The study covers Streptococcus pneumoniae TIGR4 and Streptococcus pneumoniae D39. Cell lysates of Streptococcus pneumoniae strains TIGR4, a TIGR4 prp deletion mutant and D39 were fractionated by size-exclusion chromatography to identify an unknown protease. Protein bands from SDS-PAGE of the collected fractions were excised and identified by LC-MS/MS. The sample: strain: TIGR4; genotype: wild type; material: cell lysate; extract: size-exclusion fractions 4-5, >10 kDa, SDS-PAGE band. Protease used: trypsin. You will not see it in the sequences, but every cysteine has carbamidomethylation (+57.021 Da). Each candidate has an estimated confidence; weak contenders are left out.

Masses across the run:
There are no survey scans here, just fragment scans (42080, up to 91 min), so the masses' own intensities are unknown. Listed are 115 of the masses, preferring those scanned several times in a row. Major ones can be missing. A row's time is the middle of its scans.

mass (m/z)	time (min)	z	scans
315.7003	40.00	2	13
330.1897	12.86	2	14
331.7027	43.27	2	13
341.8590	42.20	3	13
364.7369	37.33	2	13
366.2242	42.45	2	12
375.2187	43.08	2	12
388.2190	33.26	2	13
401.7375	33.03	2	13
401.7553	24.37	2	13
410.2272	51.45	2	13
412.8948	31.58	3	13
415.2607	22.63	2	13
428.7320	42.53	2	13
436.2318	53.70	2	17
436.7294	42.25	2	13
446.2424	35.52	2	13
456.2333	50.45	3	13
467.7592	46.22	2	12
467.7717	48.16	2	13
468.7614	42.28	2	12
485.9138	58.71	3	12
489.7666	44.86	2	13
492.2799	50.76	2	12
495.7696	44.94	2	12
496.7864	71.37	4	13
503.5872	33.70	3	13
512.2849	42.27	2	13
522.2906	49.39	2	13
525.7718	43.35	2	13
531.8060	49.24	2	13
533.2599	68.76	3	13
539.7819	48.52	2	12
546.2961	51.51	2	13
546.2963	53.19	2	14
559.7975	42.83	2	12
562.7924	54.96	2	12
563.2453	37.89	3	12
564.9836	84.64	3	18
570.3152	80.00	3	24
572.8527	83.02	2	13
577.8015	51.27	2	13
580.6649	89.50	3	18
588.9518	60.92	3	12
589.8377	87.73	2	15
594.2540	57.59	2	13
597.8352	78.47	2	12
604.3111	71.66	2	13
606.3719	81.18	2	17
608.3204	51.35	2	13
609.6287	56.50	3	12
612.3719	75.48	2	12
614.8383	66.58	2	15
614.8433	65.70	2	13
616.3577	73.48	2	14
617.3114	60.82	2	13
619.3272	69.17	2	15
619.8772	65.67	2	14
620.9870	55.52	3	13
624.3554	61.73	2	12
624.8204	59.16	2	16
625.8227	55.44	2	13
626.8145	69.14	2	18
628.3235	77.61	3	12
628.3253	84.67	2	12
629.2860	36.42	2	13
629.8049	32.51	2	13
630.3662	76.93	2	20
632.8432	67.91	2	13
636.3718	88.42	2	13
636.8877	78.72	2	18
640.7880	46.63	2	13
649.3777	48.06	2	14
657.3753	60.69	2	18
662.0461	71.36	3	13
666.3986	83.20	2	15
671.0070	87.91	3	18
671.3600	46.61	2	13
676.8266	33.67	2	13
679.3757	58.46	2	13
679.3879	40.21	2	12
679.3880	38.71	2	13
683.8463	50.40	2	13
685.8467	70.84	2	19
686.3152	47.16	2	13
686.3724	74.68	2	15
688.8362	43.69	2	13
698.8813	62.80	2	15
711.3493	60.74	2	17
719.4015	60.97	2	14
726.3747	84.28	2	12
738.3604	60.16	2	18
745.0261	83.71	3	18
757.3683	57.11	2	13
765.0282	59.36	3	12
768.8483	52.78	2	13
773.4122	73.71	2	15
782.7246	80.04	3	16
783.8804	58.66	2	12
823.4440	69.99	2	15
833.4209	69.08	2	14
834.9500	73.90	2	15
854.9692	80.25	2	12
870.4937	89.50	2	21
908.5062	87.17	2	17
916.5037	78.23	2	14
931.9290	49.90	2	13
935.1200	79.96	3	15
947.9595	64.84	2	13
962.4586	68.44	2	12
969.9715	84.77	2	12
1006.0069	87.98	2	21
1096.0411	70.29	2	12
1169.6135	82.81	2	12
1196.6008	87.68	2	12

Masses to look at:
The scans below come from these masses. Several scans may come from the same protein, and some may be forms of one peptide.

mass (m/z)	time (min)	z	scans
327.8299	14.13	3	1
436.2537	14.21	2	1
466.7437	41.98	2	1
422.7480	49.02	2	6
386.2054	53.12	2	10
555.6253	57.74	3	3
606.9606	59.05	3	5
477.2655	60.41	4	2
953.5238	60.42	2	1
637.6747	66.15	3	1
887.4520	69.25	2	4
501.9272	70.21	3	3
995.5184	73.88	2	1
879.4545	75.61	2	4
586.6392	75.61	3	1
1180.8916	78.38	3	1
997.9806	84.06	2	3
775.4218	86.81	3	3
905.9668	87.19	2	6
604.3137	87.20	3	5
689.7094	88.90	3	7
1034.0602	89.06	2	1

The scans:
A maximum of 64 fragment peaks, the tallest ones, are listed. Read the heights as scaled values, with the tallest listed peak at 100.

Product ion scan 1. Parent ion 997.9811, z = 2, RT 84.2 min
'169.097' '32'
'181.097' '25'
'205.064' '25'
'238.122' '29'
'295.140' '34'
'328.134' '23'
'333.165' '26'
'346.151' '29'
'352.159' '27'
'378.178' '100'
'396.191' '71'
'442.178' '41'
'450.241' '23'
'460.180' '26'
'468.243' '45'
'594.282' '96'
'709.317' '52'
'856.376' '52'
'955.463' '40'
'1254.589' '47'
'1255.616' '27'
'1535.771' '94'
Peptide: GGPTM[Oxidation]PAIADIVFDGGFADK
Confidence: 0.90
Protein: Glutamyl aminopeptidase PepA (pepA, A0A0H2ZP50)
Labelled peaks: y(6)+ at 594.28, y(15)+ at 1535.77, y(7)+ at 709.32, y(8)+ at 856.38, y(12)+ at 1254.59, PAIAD internal at 468.24, b(5)-H2O+ at 442.18, y(9)+ at 955.46, b(4)-H2O+ at 295.14, PA internal at 169.10, b(5)+ at 460.18

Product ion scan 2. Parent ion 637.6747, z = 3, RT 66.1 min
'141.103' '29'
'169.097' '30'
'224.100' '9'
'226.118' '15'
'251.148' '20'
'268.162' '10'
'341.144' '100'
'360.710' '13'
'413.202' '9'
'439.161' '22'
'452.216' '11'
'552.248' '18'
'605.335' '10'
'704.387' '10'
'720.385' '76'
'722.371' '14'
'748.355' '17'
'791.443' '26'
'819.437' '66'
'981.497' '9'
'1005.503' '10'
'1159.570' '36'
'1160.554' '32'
Peptide: DGHEIPVISGSVPPHLTR
Confidence: 0.90
Protein: Glutamyl aminopeptidase PepA (pepA, A0A0H2ZP50)
Labelled peaks: b(4)+ at 439.16, b(5)+ at 552.25, b(7)+ at 748.36, y(6)++ at 360.71, b(10)+ at 1005.50

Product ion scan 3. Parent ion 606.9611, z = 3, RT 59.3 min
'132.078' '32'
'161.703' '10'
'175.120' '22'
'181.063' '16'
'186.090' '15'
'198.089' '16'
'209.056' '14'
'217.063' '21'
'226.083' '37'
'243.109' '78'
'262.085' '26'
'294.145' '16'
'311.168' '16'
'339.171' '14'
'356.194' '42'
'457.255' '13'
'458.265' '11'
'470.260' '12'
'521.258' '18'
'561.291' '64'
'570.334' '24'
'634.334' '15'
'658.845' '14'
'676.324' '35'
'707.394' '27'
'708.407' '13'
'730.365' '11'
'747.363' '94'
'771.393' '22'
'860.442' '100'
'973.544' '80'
Peptide: unknown

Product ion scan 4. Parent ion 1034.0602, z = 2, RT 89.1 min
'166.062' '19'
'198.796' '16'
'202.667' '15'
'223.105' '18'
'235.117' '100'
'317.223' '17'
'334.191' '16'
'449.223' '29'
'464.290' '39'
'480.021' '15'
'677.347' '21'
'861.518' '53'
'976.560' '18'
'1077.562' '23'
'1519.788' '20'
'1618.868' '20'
Peptide: LTPHVDEVVTDGLGGIFGIK
Confidence: 0.90
Protein: Glutamyl aminopeptidase PepA (pepA, A0A0H2ZP50)
Labelled peaks: y(9)+ at 861.52, y(4)+ at 464.29, y(16)+ at 1618.87, y(15)+ at 1519.79, y(10)+ at 976.56, y(3)+ at 317.22, PHV internal at 334.19

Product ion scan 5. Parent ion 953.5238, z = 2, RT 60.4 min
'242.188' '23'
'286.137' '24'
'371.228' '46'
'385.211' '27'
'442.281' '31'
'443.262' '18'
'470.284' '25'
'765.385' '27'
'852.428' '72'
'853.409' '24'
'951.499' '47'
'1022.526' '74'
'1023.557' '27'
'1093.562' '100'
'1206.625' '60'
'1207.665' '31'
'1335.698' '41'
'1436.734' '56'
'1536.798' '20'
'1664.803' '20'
Peptide: IKEVTELAAVSGHEAPVR
Confidence: 0.99
Protein: Glutamyl aminopeptidase PepA (pepA, A0A0H2ZP50)
Labelled peaks: y(11)+ at 1093.56, y(10)+ at 1022.53, y(8)+ at 852.43, y(14)+ at 1436.73, y(9)+ at 951.50, b(3)+ at 371.23, y(13)+ at 1335.70, y(4)+ at 442.28, b(2)+ at 242.19

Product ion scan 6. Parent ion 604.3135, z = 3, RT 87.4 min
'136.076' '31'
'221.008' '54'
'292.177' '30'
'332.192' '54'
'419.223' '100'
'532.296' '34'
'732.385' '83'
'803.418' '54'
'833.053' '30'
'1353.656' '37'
Peptide: YGVLM[Oxidation]VSELAEALSGQK
Confidence: 0.90
Protein: Glutamyl aminopeptidase PepA (pepA, A0A0H2ZP50)
Labelled peaks: y(4)+ at 419.22, y(7)+ at 732.39, y(8)+ at 803.42, y(3)+ at 332.19, immonium Y at 136.08

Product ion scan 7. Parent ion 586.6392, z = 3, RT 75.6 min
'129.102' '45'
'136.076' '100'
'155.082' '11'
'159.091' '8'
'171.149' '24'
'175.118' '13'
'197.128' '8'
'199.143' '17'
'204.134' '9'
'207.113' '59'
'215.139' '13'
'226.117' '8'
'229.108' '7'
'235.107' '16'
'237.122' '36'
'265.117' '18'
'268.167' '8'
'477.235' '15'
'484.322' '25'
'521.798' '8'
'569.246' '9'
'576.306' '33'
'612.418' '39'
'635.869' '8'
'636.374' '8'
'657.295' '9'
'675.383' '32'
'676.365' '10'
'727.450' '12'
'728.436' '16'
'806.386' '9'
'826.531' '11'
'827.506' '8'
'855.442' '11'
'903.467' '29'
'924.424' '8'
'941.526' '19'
Peptide: VVEIGGWNPMVVSSQR
Confidence: 0.90
Protein: Glutamyl aminopeptidase PepA (pepA, A0A0H2ZP50)
Labelled peaks: y(5)+ at 576.31, y(6)+ at 675.38, y(8)+ at 903.47, a(2)+ at 171.15, b(2)+ at 199.14, y(4)+ at 477.24, y(1)+ at 175.12, b(8)+ at 855.44, immonium W at 159.09

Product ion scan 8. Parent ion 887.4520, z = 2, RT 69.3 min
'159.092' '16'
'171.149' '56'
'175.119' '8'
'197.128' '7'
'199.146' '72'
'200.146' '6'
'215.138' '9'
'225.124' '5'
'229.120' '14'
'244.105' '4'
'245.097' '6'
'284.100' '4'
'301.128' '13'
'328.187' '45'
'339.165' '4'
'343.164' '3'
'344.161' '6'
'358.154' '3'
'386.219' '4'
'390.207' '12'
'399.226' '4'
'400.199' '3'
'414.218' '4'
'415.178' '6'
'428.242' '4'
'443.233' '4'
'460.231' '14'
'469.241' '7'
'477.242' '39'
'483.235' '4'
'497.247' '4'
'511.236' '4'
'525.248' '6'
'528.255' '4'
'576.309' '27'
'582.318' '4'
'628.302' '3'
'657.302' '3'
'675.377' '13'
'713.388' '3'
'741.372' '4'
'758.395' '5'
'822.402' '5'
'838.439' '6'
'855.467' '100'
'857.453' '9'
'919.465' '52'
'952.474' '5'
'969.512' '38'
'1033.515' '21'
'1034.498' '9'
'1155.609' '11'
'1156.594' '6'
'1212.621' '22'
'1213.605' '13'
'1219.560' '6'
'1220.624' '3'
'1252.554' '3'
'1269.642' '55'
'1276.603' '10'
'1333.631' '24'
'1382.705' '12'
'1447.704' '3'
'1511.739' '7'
Compared with scan 7, the neutral mass is about 15.99 Da heavier. The peaks in common include scan 7's b(2)+, y(1)+, y(4)+, y(5)+ and y(6)+. Shifted by that mass: scan 7's y(8)+ to 919.47.
Peptide: VVEIGGWNPM[Oxidation]VVSSQR
Confidence: 0.99
Protein: Glutamyl aminopeptidase PepA (pepA, A0A0H2ZP50)
Labelled peaks: y(8)-CH4SO+ at 855.47, b(2)+ at 199.15, a(2)+ at 171.15, y(8)+ at 919.47, b(3)+ at 328.19, y(4)+ at 477.24, y(9)-CH4SO+ at 969.51, y(5)+ at 576.31, y(12)+ at 1333.63, y(9)+ at 1033.52, immonium W at 159.09, y(8)++ at 460.23, y(6)+ at 675.38, WN internal at 301.13, y(3)+ at 390.21, y(11)+ at 1276.60, y(1)+ at 175.12, PM[Oxidation] internal at 245.10, PM[Oxidation]V internal at 344.16, b(9)+ at 952.47, y(7)+ at 822.40, VEIG internal at 399.23, PM[Oxidation]VV internal at 443.23, GW internal at 244.11

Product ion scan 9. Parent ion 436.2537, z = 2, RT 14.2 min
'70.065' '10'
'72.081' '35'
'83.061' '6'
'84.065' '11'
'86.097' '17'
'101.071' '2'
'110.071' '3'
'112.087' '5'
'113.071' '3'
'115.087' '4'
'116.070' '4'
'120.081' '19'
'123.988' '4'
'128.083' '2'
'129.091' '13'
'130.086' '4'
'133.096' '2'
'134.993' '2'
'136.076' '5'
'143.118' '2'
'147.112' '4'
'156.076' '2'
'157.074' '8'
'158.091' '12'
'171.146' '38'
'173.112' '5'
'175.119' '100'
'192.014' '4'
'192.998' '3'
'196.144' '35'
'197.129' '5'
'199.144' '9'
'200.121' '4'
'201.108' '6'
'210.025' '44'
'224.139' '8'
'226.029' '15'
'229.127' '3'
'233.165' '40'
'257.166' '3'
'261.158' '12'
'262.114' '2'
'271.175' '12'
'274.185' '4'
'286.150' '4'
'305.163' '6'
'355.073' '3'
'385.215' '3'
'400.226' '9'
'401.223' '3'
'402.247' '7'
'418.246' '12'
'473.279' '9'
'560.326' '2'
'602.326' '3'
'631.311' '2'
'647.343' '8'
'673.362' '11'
Peptide: VVAEAVQR
Confidence: 0.99
Protein: UvrABC system protein C (uvrC, Q04LQ9)
Labelled peaks: y(1)+ at 175.12, immonium V at 72.08, y(1)-NH3+ at 158.09, y(6)+ at 673.36, b(2)+ at 199.14, y(4)+ at 473.28, y(3)+ at 402.25, immonium R-NH3 at 112.09, y(2)-NH3+ at 286.15, y(5)+ at 602.33, immonium Q at 101.07

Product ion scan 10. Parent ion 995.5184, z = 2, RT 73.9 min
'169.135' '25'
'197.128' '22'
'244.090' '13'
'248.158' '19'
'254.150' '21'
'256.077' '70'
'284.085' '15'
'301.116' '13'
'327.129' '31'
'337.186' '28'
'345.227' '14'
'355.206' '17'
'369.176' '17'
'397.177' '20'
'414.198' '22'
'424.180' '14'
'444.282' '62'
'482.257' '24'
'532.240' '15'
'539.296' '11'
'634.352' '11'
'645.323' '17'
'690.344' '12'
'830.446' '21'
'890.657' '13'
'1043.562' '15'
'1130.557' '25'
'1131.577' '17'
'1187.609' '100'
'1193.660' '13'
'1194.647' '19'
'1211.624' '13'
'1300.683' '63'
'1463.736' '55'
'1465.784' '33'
Peptide: LGNELYLGSNVQEEVGLR
Confidence: 0.90
Protein: Glutamyl aminopeptidase PepA (pepA, A0A0H2ZP50)
Labelled peaks: y(11)+ at 1187.61, y(12)+ at 1300.68, y(13)+ at 1463.74, b(4)+ at 414.20, y(7)+ at 830.45, b(4)-NH3+ at 397.18, y(9)+ at 1043.56, y(3)+ at 345.23, GNE internal at 301.12, b(6)+ at 690.34

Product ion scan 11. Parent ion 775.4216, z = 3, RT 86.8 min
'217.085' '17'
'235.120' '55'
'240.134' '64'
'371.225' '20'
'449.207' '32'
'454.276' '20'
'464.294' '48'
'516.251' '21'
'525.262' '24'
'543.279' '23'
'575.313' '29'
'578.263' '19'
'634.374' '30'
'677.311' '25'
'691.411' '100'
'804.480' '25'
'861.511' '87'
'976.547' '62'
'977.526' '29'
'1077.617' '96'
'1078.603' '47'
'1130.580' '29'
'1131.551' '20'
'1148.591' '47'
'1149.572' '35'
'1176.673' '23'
Against scan 4, the neutral mass is about 257.14 Da heavier. Recurring here: that scan's y(4)+, y(9)+ and y(10)+.
Peptide: EKLTPHVDEVVTDGLGGIFGIK
Confidence: 0.90
Protein: Glutamyl aminopeptidase PepA (pepA, A0A0H2ZP50)
Labelled peaks: y(7)+ at 691.41, y(9)+ at 861.51, b(2)-H2O+ at 240.13, y(10)+ at 976.55, PH internal at 235.12, y(4)+ at 464.29, b(10)+ at 1148.59, b(10)-H2O+ at 1130.58, y(19)++ at 977.53, b(9)++ at 525.26, y(12)+ at 1176.67, b(10)-NH3+ at 1131.55, b(3)+ at 371.23

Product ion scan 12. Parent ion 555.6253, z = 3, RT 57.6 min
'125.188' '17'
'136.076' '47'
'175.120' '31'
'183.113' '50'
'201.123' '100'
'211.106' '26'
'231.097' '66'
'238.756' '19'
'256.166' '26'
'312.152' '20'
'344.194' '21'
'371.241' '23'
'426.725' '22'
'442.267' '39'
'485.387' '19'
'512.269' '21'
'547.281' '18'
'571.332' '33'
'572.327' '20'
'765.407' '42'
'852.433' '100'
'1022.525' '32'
Peptide: EVTELAAVSGHEAPVR
Confidence: 0.90
Protein: Glutamyl aminopeptidase PepA (pepA, A0A0H2ZP50)
Labelled peaks: a(2)+ at 201.12, y(8)+ at 852.43, TE internal at 231.10, y(7)+ at 765.41, y(10)+ at 1022.53, y(1)+ at 175.12, LAA internal at 256.17, b(2)-H2O+ at 211.11, y(3)+ at 371.24, y(8)++ at 426.73, b(3)-H2O+ at 312.15, y(11)++ at 547.28

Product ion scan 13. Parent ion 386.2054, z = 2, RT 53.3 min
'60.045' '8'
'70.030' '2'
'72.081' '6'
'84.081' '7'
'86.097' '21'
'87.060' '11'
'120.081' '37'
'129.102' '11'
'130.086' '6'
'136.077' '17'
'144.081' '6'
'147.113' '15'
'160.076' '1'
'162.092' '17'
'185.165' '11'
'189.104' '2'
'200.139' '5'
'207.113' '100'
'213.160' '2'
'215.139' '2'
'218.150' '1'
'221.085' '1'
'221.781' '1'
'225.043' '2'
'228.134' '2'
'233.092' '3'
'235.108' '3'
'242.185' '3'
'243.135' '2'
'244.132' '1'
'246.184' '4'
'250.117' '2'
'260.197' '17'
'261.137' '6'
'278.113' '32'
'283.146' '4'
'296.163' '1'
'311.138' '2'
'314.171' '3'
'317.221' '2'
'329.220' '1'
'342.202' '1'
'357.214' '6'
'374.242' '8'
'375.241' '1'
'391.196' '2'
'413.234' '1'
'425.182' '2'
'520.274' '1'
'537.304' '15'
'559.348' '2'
Peptide: unidentified

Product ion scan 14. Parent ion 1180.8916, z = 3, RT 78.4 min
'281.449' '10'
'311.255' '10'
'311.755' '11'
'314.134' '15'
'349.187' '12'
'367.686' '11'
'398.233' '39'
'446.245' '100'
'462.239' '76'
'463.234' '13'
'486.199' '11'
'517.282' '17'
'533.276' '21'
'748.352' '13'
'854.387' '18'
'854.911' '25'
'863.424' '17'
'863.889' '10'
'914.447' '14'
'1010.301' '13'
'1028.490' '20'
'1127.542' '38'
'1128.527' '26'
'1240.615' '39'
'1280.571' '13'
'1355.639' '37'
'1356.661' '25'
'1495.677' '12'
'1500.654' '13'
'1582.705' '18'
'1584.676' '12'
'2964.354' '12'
Peptide: none found

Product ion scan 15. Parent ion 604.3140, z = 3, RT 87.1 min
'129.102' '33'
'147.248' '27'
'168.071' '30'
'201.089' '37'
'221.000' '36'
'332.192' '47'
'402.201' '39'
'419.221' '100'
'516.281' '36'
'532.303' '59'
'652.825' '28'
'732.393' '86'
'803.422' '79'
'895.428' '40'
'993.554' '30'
Same precursor as scan 6 and at about the same time. The peaks in common include scan 6's y(3)+, y(4)+, y(7)+ and y(8)+.
Peptide: YGVLM[Oxidation]VSELAEALSGQK
Confidence: 0.90
Protein: Glutamyl aminopeptidase PepA (pepA, A0A0H2ZP50)
Labelled peaks: y(4)+ at 419.22, y(7)+ at 732.39, y(8)+ at 803.42, y(5)+ at 532.30, y(3)+ at 332.19, b(8)+ at 895.43, y(4)-NH3+ at 402.20, AE internal at 201.09, b(5)-CH4SO+ at 516.28, y(1)-H2O+ at 129.10

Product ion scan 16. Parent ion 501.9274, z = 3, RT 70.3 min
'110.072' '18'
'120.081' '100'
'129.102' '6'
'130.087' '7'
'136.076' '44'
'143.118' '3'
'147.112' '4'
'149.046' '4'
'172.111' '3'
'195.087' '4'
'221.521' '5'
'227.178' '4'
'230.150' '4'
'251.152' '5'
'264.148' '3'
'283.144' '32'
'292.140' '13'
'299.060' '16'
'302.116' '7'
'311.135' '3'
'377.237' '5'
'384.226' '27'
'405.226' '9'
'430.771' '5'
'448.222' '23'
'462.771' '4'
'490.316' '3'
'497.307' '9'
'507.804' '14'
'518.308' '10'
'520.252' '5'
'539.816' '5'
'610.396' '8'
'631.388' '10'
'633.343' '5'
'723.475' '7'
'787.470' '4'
Peptide: FYDPGHLLLPGM[Oxidation]K
Confidence: 0.98
Protein: Glutamyl aminopeptidase PepA (pepA, A0A0H2ZP50)
Labelled peaks: immonium F at 120.08, immonium Y at 136.08, a(2)+ at 283.14, y(4)-CH4SO+ at 384.23, y(4)+ at 448.22, immonium H at 110.07, y(10)-CH4SO++ at 507.80, PGH internal at 292.14, PGHLL internal at 518.31, PGHLLL internal at 631.39, PGHL internal at 405.23, y(5)-CH4SO+ at 497.31, y(7)-CH4SO+ at 723.48, y(1)-NH3+ at 130.09, PGM[Oxidation] internal at 302.12, y(1)-H2O+ at 129.10, HL internal at 251.15, y(8)-CH4SO++ at 430.77, y(10)++ at 539.82, GH internal at 195.09, y(8)++ at 462.77, y(2)-CH4SO+ at 230.15, y(1)+ at 147.11, y(7)+ at 787.47, b(2)+ at 311.14

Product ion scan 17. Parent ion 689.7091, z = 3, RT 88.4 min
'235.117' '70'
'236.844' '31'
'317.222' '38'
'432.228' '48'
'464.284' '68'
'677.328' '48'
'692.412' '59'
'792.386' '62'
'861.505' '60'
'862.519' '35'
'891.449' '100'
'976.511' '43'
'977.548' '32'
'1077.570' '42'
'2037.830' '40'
The same neutral mass as scan 4, in a different charge state. Recurring here: scan 4's y(3)+, y(4)+ and y(9)+.
Peptide: LTPHVDEVVTDGLGGIFGIK
Confidence: 0.90
Protein: Glutamyl aminopeptidase PepA (pepA, A0A0H2ZP50)
Labelled peaks: b(8)+ at 891.45, PH internal at 235.12, y(4)+ at 464.28, b(7)+ at 792.39, y(9)+ at 861.51, y(3)+ at 317.22

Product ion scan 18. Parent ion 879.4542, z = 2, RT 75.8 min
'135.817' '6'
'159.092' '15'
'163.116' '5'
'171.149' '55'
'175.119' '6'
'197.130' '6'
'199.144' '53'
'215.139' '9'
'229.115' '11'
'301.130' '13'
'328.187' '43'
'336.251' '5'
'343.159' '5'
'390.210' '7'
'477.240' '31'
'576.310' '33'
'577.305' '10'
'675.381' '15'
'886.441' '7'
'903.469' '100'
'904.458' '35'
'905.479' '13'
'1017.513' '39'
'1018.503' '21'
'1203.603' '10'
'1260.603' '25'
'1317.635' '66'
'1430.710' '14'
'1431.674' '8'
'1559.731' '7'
Same neutral mass as scan 7, in a different charge state and at about the same time. Recurring here: that scan's b(2)+, y(1)+, y(4)+, y(5)+, y(6)+ and y(8)+.
Peptide: VVEIGGWNPMVVSSQR
Confidence: 0.99
Protein: Glutamyl aminopeptidase PepA (pepA, A0A0H2ZP50)
Labelled peaks: y(8)+ at 903.47, y(12)+ at 1317.64, a(2)+ at 171.15, b(2)+ at 199.14, b(3)+ at 328.19, y(9)+ at 1017.51, y(5)+ at 576.31, y(4)+ at 477.24, y(11)+ at 1260.60, y(6)+ at 675.38, immonium W at 159.09, y(13)+ at 1430.71, WN internal at 301.13, y(10)+ at 1203.60, y(3)+ at 390.21, y(8)-NH3+ at 886.44, y(1)+ at 175.12

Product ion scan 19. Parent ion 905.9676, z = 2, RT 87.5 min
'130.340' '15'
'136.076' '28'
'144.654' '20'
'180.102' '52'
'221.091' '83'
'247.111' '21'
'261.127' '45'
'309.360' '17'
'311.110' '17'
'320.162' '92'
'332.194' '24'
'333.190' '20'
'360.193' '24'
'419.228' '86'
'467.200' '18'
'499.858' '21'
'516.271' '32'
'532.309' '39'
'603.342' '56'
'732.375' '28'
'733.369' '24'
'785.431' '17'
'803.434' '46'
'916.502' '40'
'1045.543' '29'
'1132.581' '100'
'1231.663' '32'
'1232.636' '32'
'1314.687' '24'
Same neutral mass as scan 15, in a different charge state and at about the same time. Recurring here: scan 15's y(3)+, y(4)+, y(5)+, y(7)+ and y(8)+.
Peptide: YGVLM[Oxidation]VSELAEALSGQK
Confidence: 0.99
Protein: Glutamyl aminopeptidase PepA (pepA, A0A0H2ZP50)
Labelled peaks: y(11)+ at 1132.58, b(3)+ at 320.16, y(4)+ at 419.23, b(2)+ at 221.09, y(6)+ at 603.34, y(8)+ at 803.43, LM[Oxidation] internal at 261.13, y(9)+ at 916.50, y(5)+ at 532.31, y(12)+ at 1231.66, y(10)+ at 1045.54, immonium Y at 136.08, y(7)+ at 732.38, y(3)+ at 332.19, VLM[Oxidation] internal at 360.19, y(13)-CH4SO+ at 1314.69, M[Oxidation]V internal at 247.11

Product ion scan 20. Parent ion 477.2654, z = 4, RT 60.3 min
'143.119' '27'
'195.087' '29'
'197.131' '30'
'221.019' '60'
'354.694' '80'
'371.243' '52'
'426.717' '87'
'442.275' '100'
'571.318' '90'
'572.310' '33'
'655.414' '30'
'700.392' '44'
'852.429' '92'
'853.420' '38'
Relative to scan 12, the neutral mass is about 241.18 Da heavier. Shared peaks include that scan's y(3)+, y(8)+ and y(8)++.
Peptide: IKEVTELAAVSGHEAPVR
Confidence: 0.90
Protein: Glutamyl aminopeptidase PepA (pepA, A0A0H2ZP50)
Labelled peaks: y(4)+ at 442.28, y(8)+ at 852.43, y(5)+ at 571.32, y(8)++ at 426.72, y(6)++ at 354.69, y(3)+ at 371.24, b(6)+ at 700.39, GH internal at 195.09

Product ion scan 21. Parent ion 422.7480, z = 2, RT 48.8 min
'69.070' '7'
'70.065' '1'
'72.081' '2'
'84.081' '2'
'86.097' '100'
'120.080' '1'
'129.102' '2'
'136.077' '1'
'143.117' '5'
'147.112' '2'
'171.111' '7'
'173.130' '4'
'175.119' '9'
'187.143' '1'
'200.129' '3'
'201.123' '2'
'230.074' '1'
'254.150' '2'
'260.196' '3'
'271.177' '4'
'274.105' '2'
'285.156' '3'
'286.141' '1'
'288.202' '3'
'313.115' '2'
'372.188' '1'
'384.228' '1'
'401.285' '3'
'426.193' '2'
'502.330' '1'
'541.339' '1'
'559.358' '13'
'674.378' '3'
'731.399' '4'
Peptide: IGDGTLIR
Confidence: 0.99
Protein: Glutamyl aminopeptidase PepA (pepA, A0A0H2ZP50)
Labelled peaks: immonium L/I at 86.10, y(5)+ at 559.36, y(1)+ at 175.12, b(2)+ at 171.11, a(2)+ at 143.12, y(7)+ at 731.40, y(2)-NH3+ at 271.18, y(6)+ at 674.38, y(3)+ at 401.29, y(2)+ at 288.20, b(5)-H2O+ at 426.19, b(3)+ at 286.14, y(4)+ at 502.33, GDG internal at 230.07, y(5)-H2O+ at 541.34

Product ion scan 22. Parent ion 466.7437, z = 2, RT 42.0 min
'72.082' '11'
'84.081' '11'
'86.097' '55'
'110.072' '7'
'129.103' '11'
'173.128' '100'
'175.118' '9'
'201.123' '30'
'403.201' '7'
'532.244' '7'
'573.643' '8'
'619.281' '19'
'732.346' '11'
Peptide: SLLSENNR
Confidence: 0.99
Protein: Permease (ERS096071_02029, A0A822R8M7)
Labelled peaks: a(2)+ at 173.13, immonium L/I at 86.10, b(2)+ at 201.12, y(5)+ at 619.28, y(1)+ at 175.12, y(4)+ at 532.24, y(3)+ at 403.20

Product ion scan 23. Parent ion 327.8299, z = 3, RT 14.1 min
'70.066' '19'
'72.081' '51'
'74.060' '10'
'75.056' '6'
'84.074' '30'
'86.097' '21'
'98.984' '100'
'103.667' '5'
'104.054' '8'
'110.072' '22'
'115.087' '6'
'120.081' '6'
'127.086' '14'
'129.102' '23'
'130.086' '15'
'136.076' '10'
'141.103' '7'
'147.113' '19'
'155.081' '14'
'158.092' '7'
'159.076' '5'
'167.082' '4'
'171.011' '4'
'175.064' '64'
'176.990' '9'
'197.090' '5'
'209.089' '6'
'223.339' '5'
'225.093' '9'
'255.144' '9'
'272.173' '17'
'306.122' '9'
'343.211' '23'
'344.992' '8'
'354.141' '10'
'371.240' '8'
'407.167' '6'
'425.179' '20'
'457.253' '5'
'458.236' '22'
Peptide: HSEAVDAPR
Confidence: 0.99
Protein: Glutamyl aminopeptidase PepA (pepA, A0A0H2ZP50)
Labelled peaks: immonium V at 72.08, y(3)+ at 343.21, immonium H at 110.07, y(4)+ at 458.24, b(4)+ at 425.18, immonium P at 70.07, y(2)+ at 272.17, b(3)+ at 354.14, y(2)-NH3+ at 255.14, y(1)-NH3+ at 158.09, b(4)-H2O+ at 407.17

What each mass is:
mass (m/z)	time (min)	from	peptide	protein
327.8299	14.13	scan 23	HSEAVDAPR	pepA
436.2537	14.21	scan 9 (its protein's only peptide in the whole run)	VVAEAVQR	uvrC (rests on one peptide)
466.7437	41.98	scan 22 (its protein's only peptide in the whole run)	SLLSENNR	Permease (A0A822R8M7) (rests on one peptide)
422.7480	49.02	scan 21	IGDGTLIR	pepA
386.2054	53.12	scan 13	no label	-
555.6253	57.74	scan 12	EVTELAAVSGHEAPVR	pepA
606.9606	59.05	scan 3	no label	-
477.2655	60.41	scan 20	IKEVTELAAVSGHEAPVR	pepA
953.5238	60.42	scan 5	IKEVTELAAVSGHEAPVR	pepA
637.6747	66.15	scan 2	DGHEIPVISGSVPPHLTR	pepA
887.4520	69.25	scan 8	VVEIGGWNPM[Oxidation]VVSSQR	pepA
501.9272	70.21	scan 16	FYDPGHLLLPGM[Oxidation]K	pepA
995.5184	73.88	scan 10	LGNELYLGSNVQEEVGLR	pepA
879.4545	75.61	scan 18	VVEIGGWNPMVVSSQR	pepA
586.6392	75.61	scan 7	VVEIGGWNPMVVSSQR	pepA
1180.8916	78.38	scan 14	no label	-
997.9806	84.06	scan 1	GGPTM[Oxidation]PAIADIVFDGGFADK	pepA
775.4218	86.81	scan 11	EKLTPHVDEVVTDGLGGIFGIK	pepA
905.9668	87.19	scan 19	YGVLM[Oxidation]VSELAEALSGQK	pepA
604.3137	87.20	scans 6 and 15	YGVLM[Oxidation]VSELAEALSGQK	pepA
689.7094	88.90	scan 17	LTPHVDEVVTDGLGGIFGIK	pepA
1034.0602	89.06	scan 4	LTPHVDEVVTDGLGGIFGIK	pepA

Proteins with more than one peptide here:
- Scans 1, 2, 4, 5, 6, 7, 8, 10, 11, 12, 15, 16, 17, 18, 19, 20, 21 and 23: 12 peptides of Glutamyl aminopeptidase PepA (pepA, A0A0H2ZP50). These scans cover residues 8-25, 30-60, 85-100, 107-124, 127-146, 184-218 and 250-270 of its 354 residues.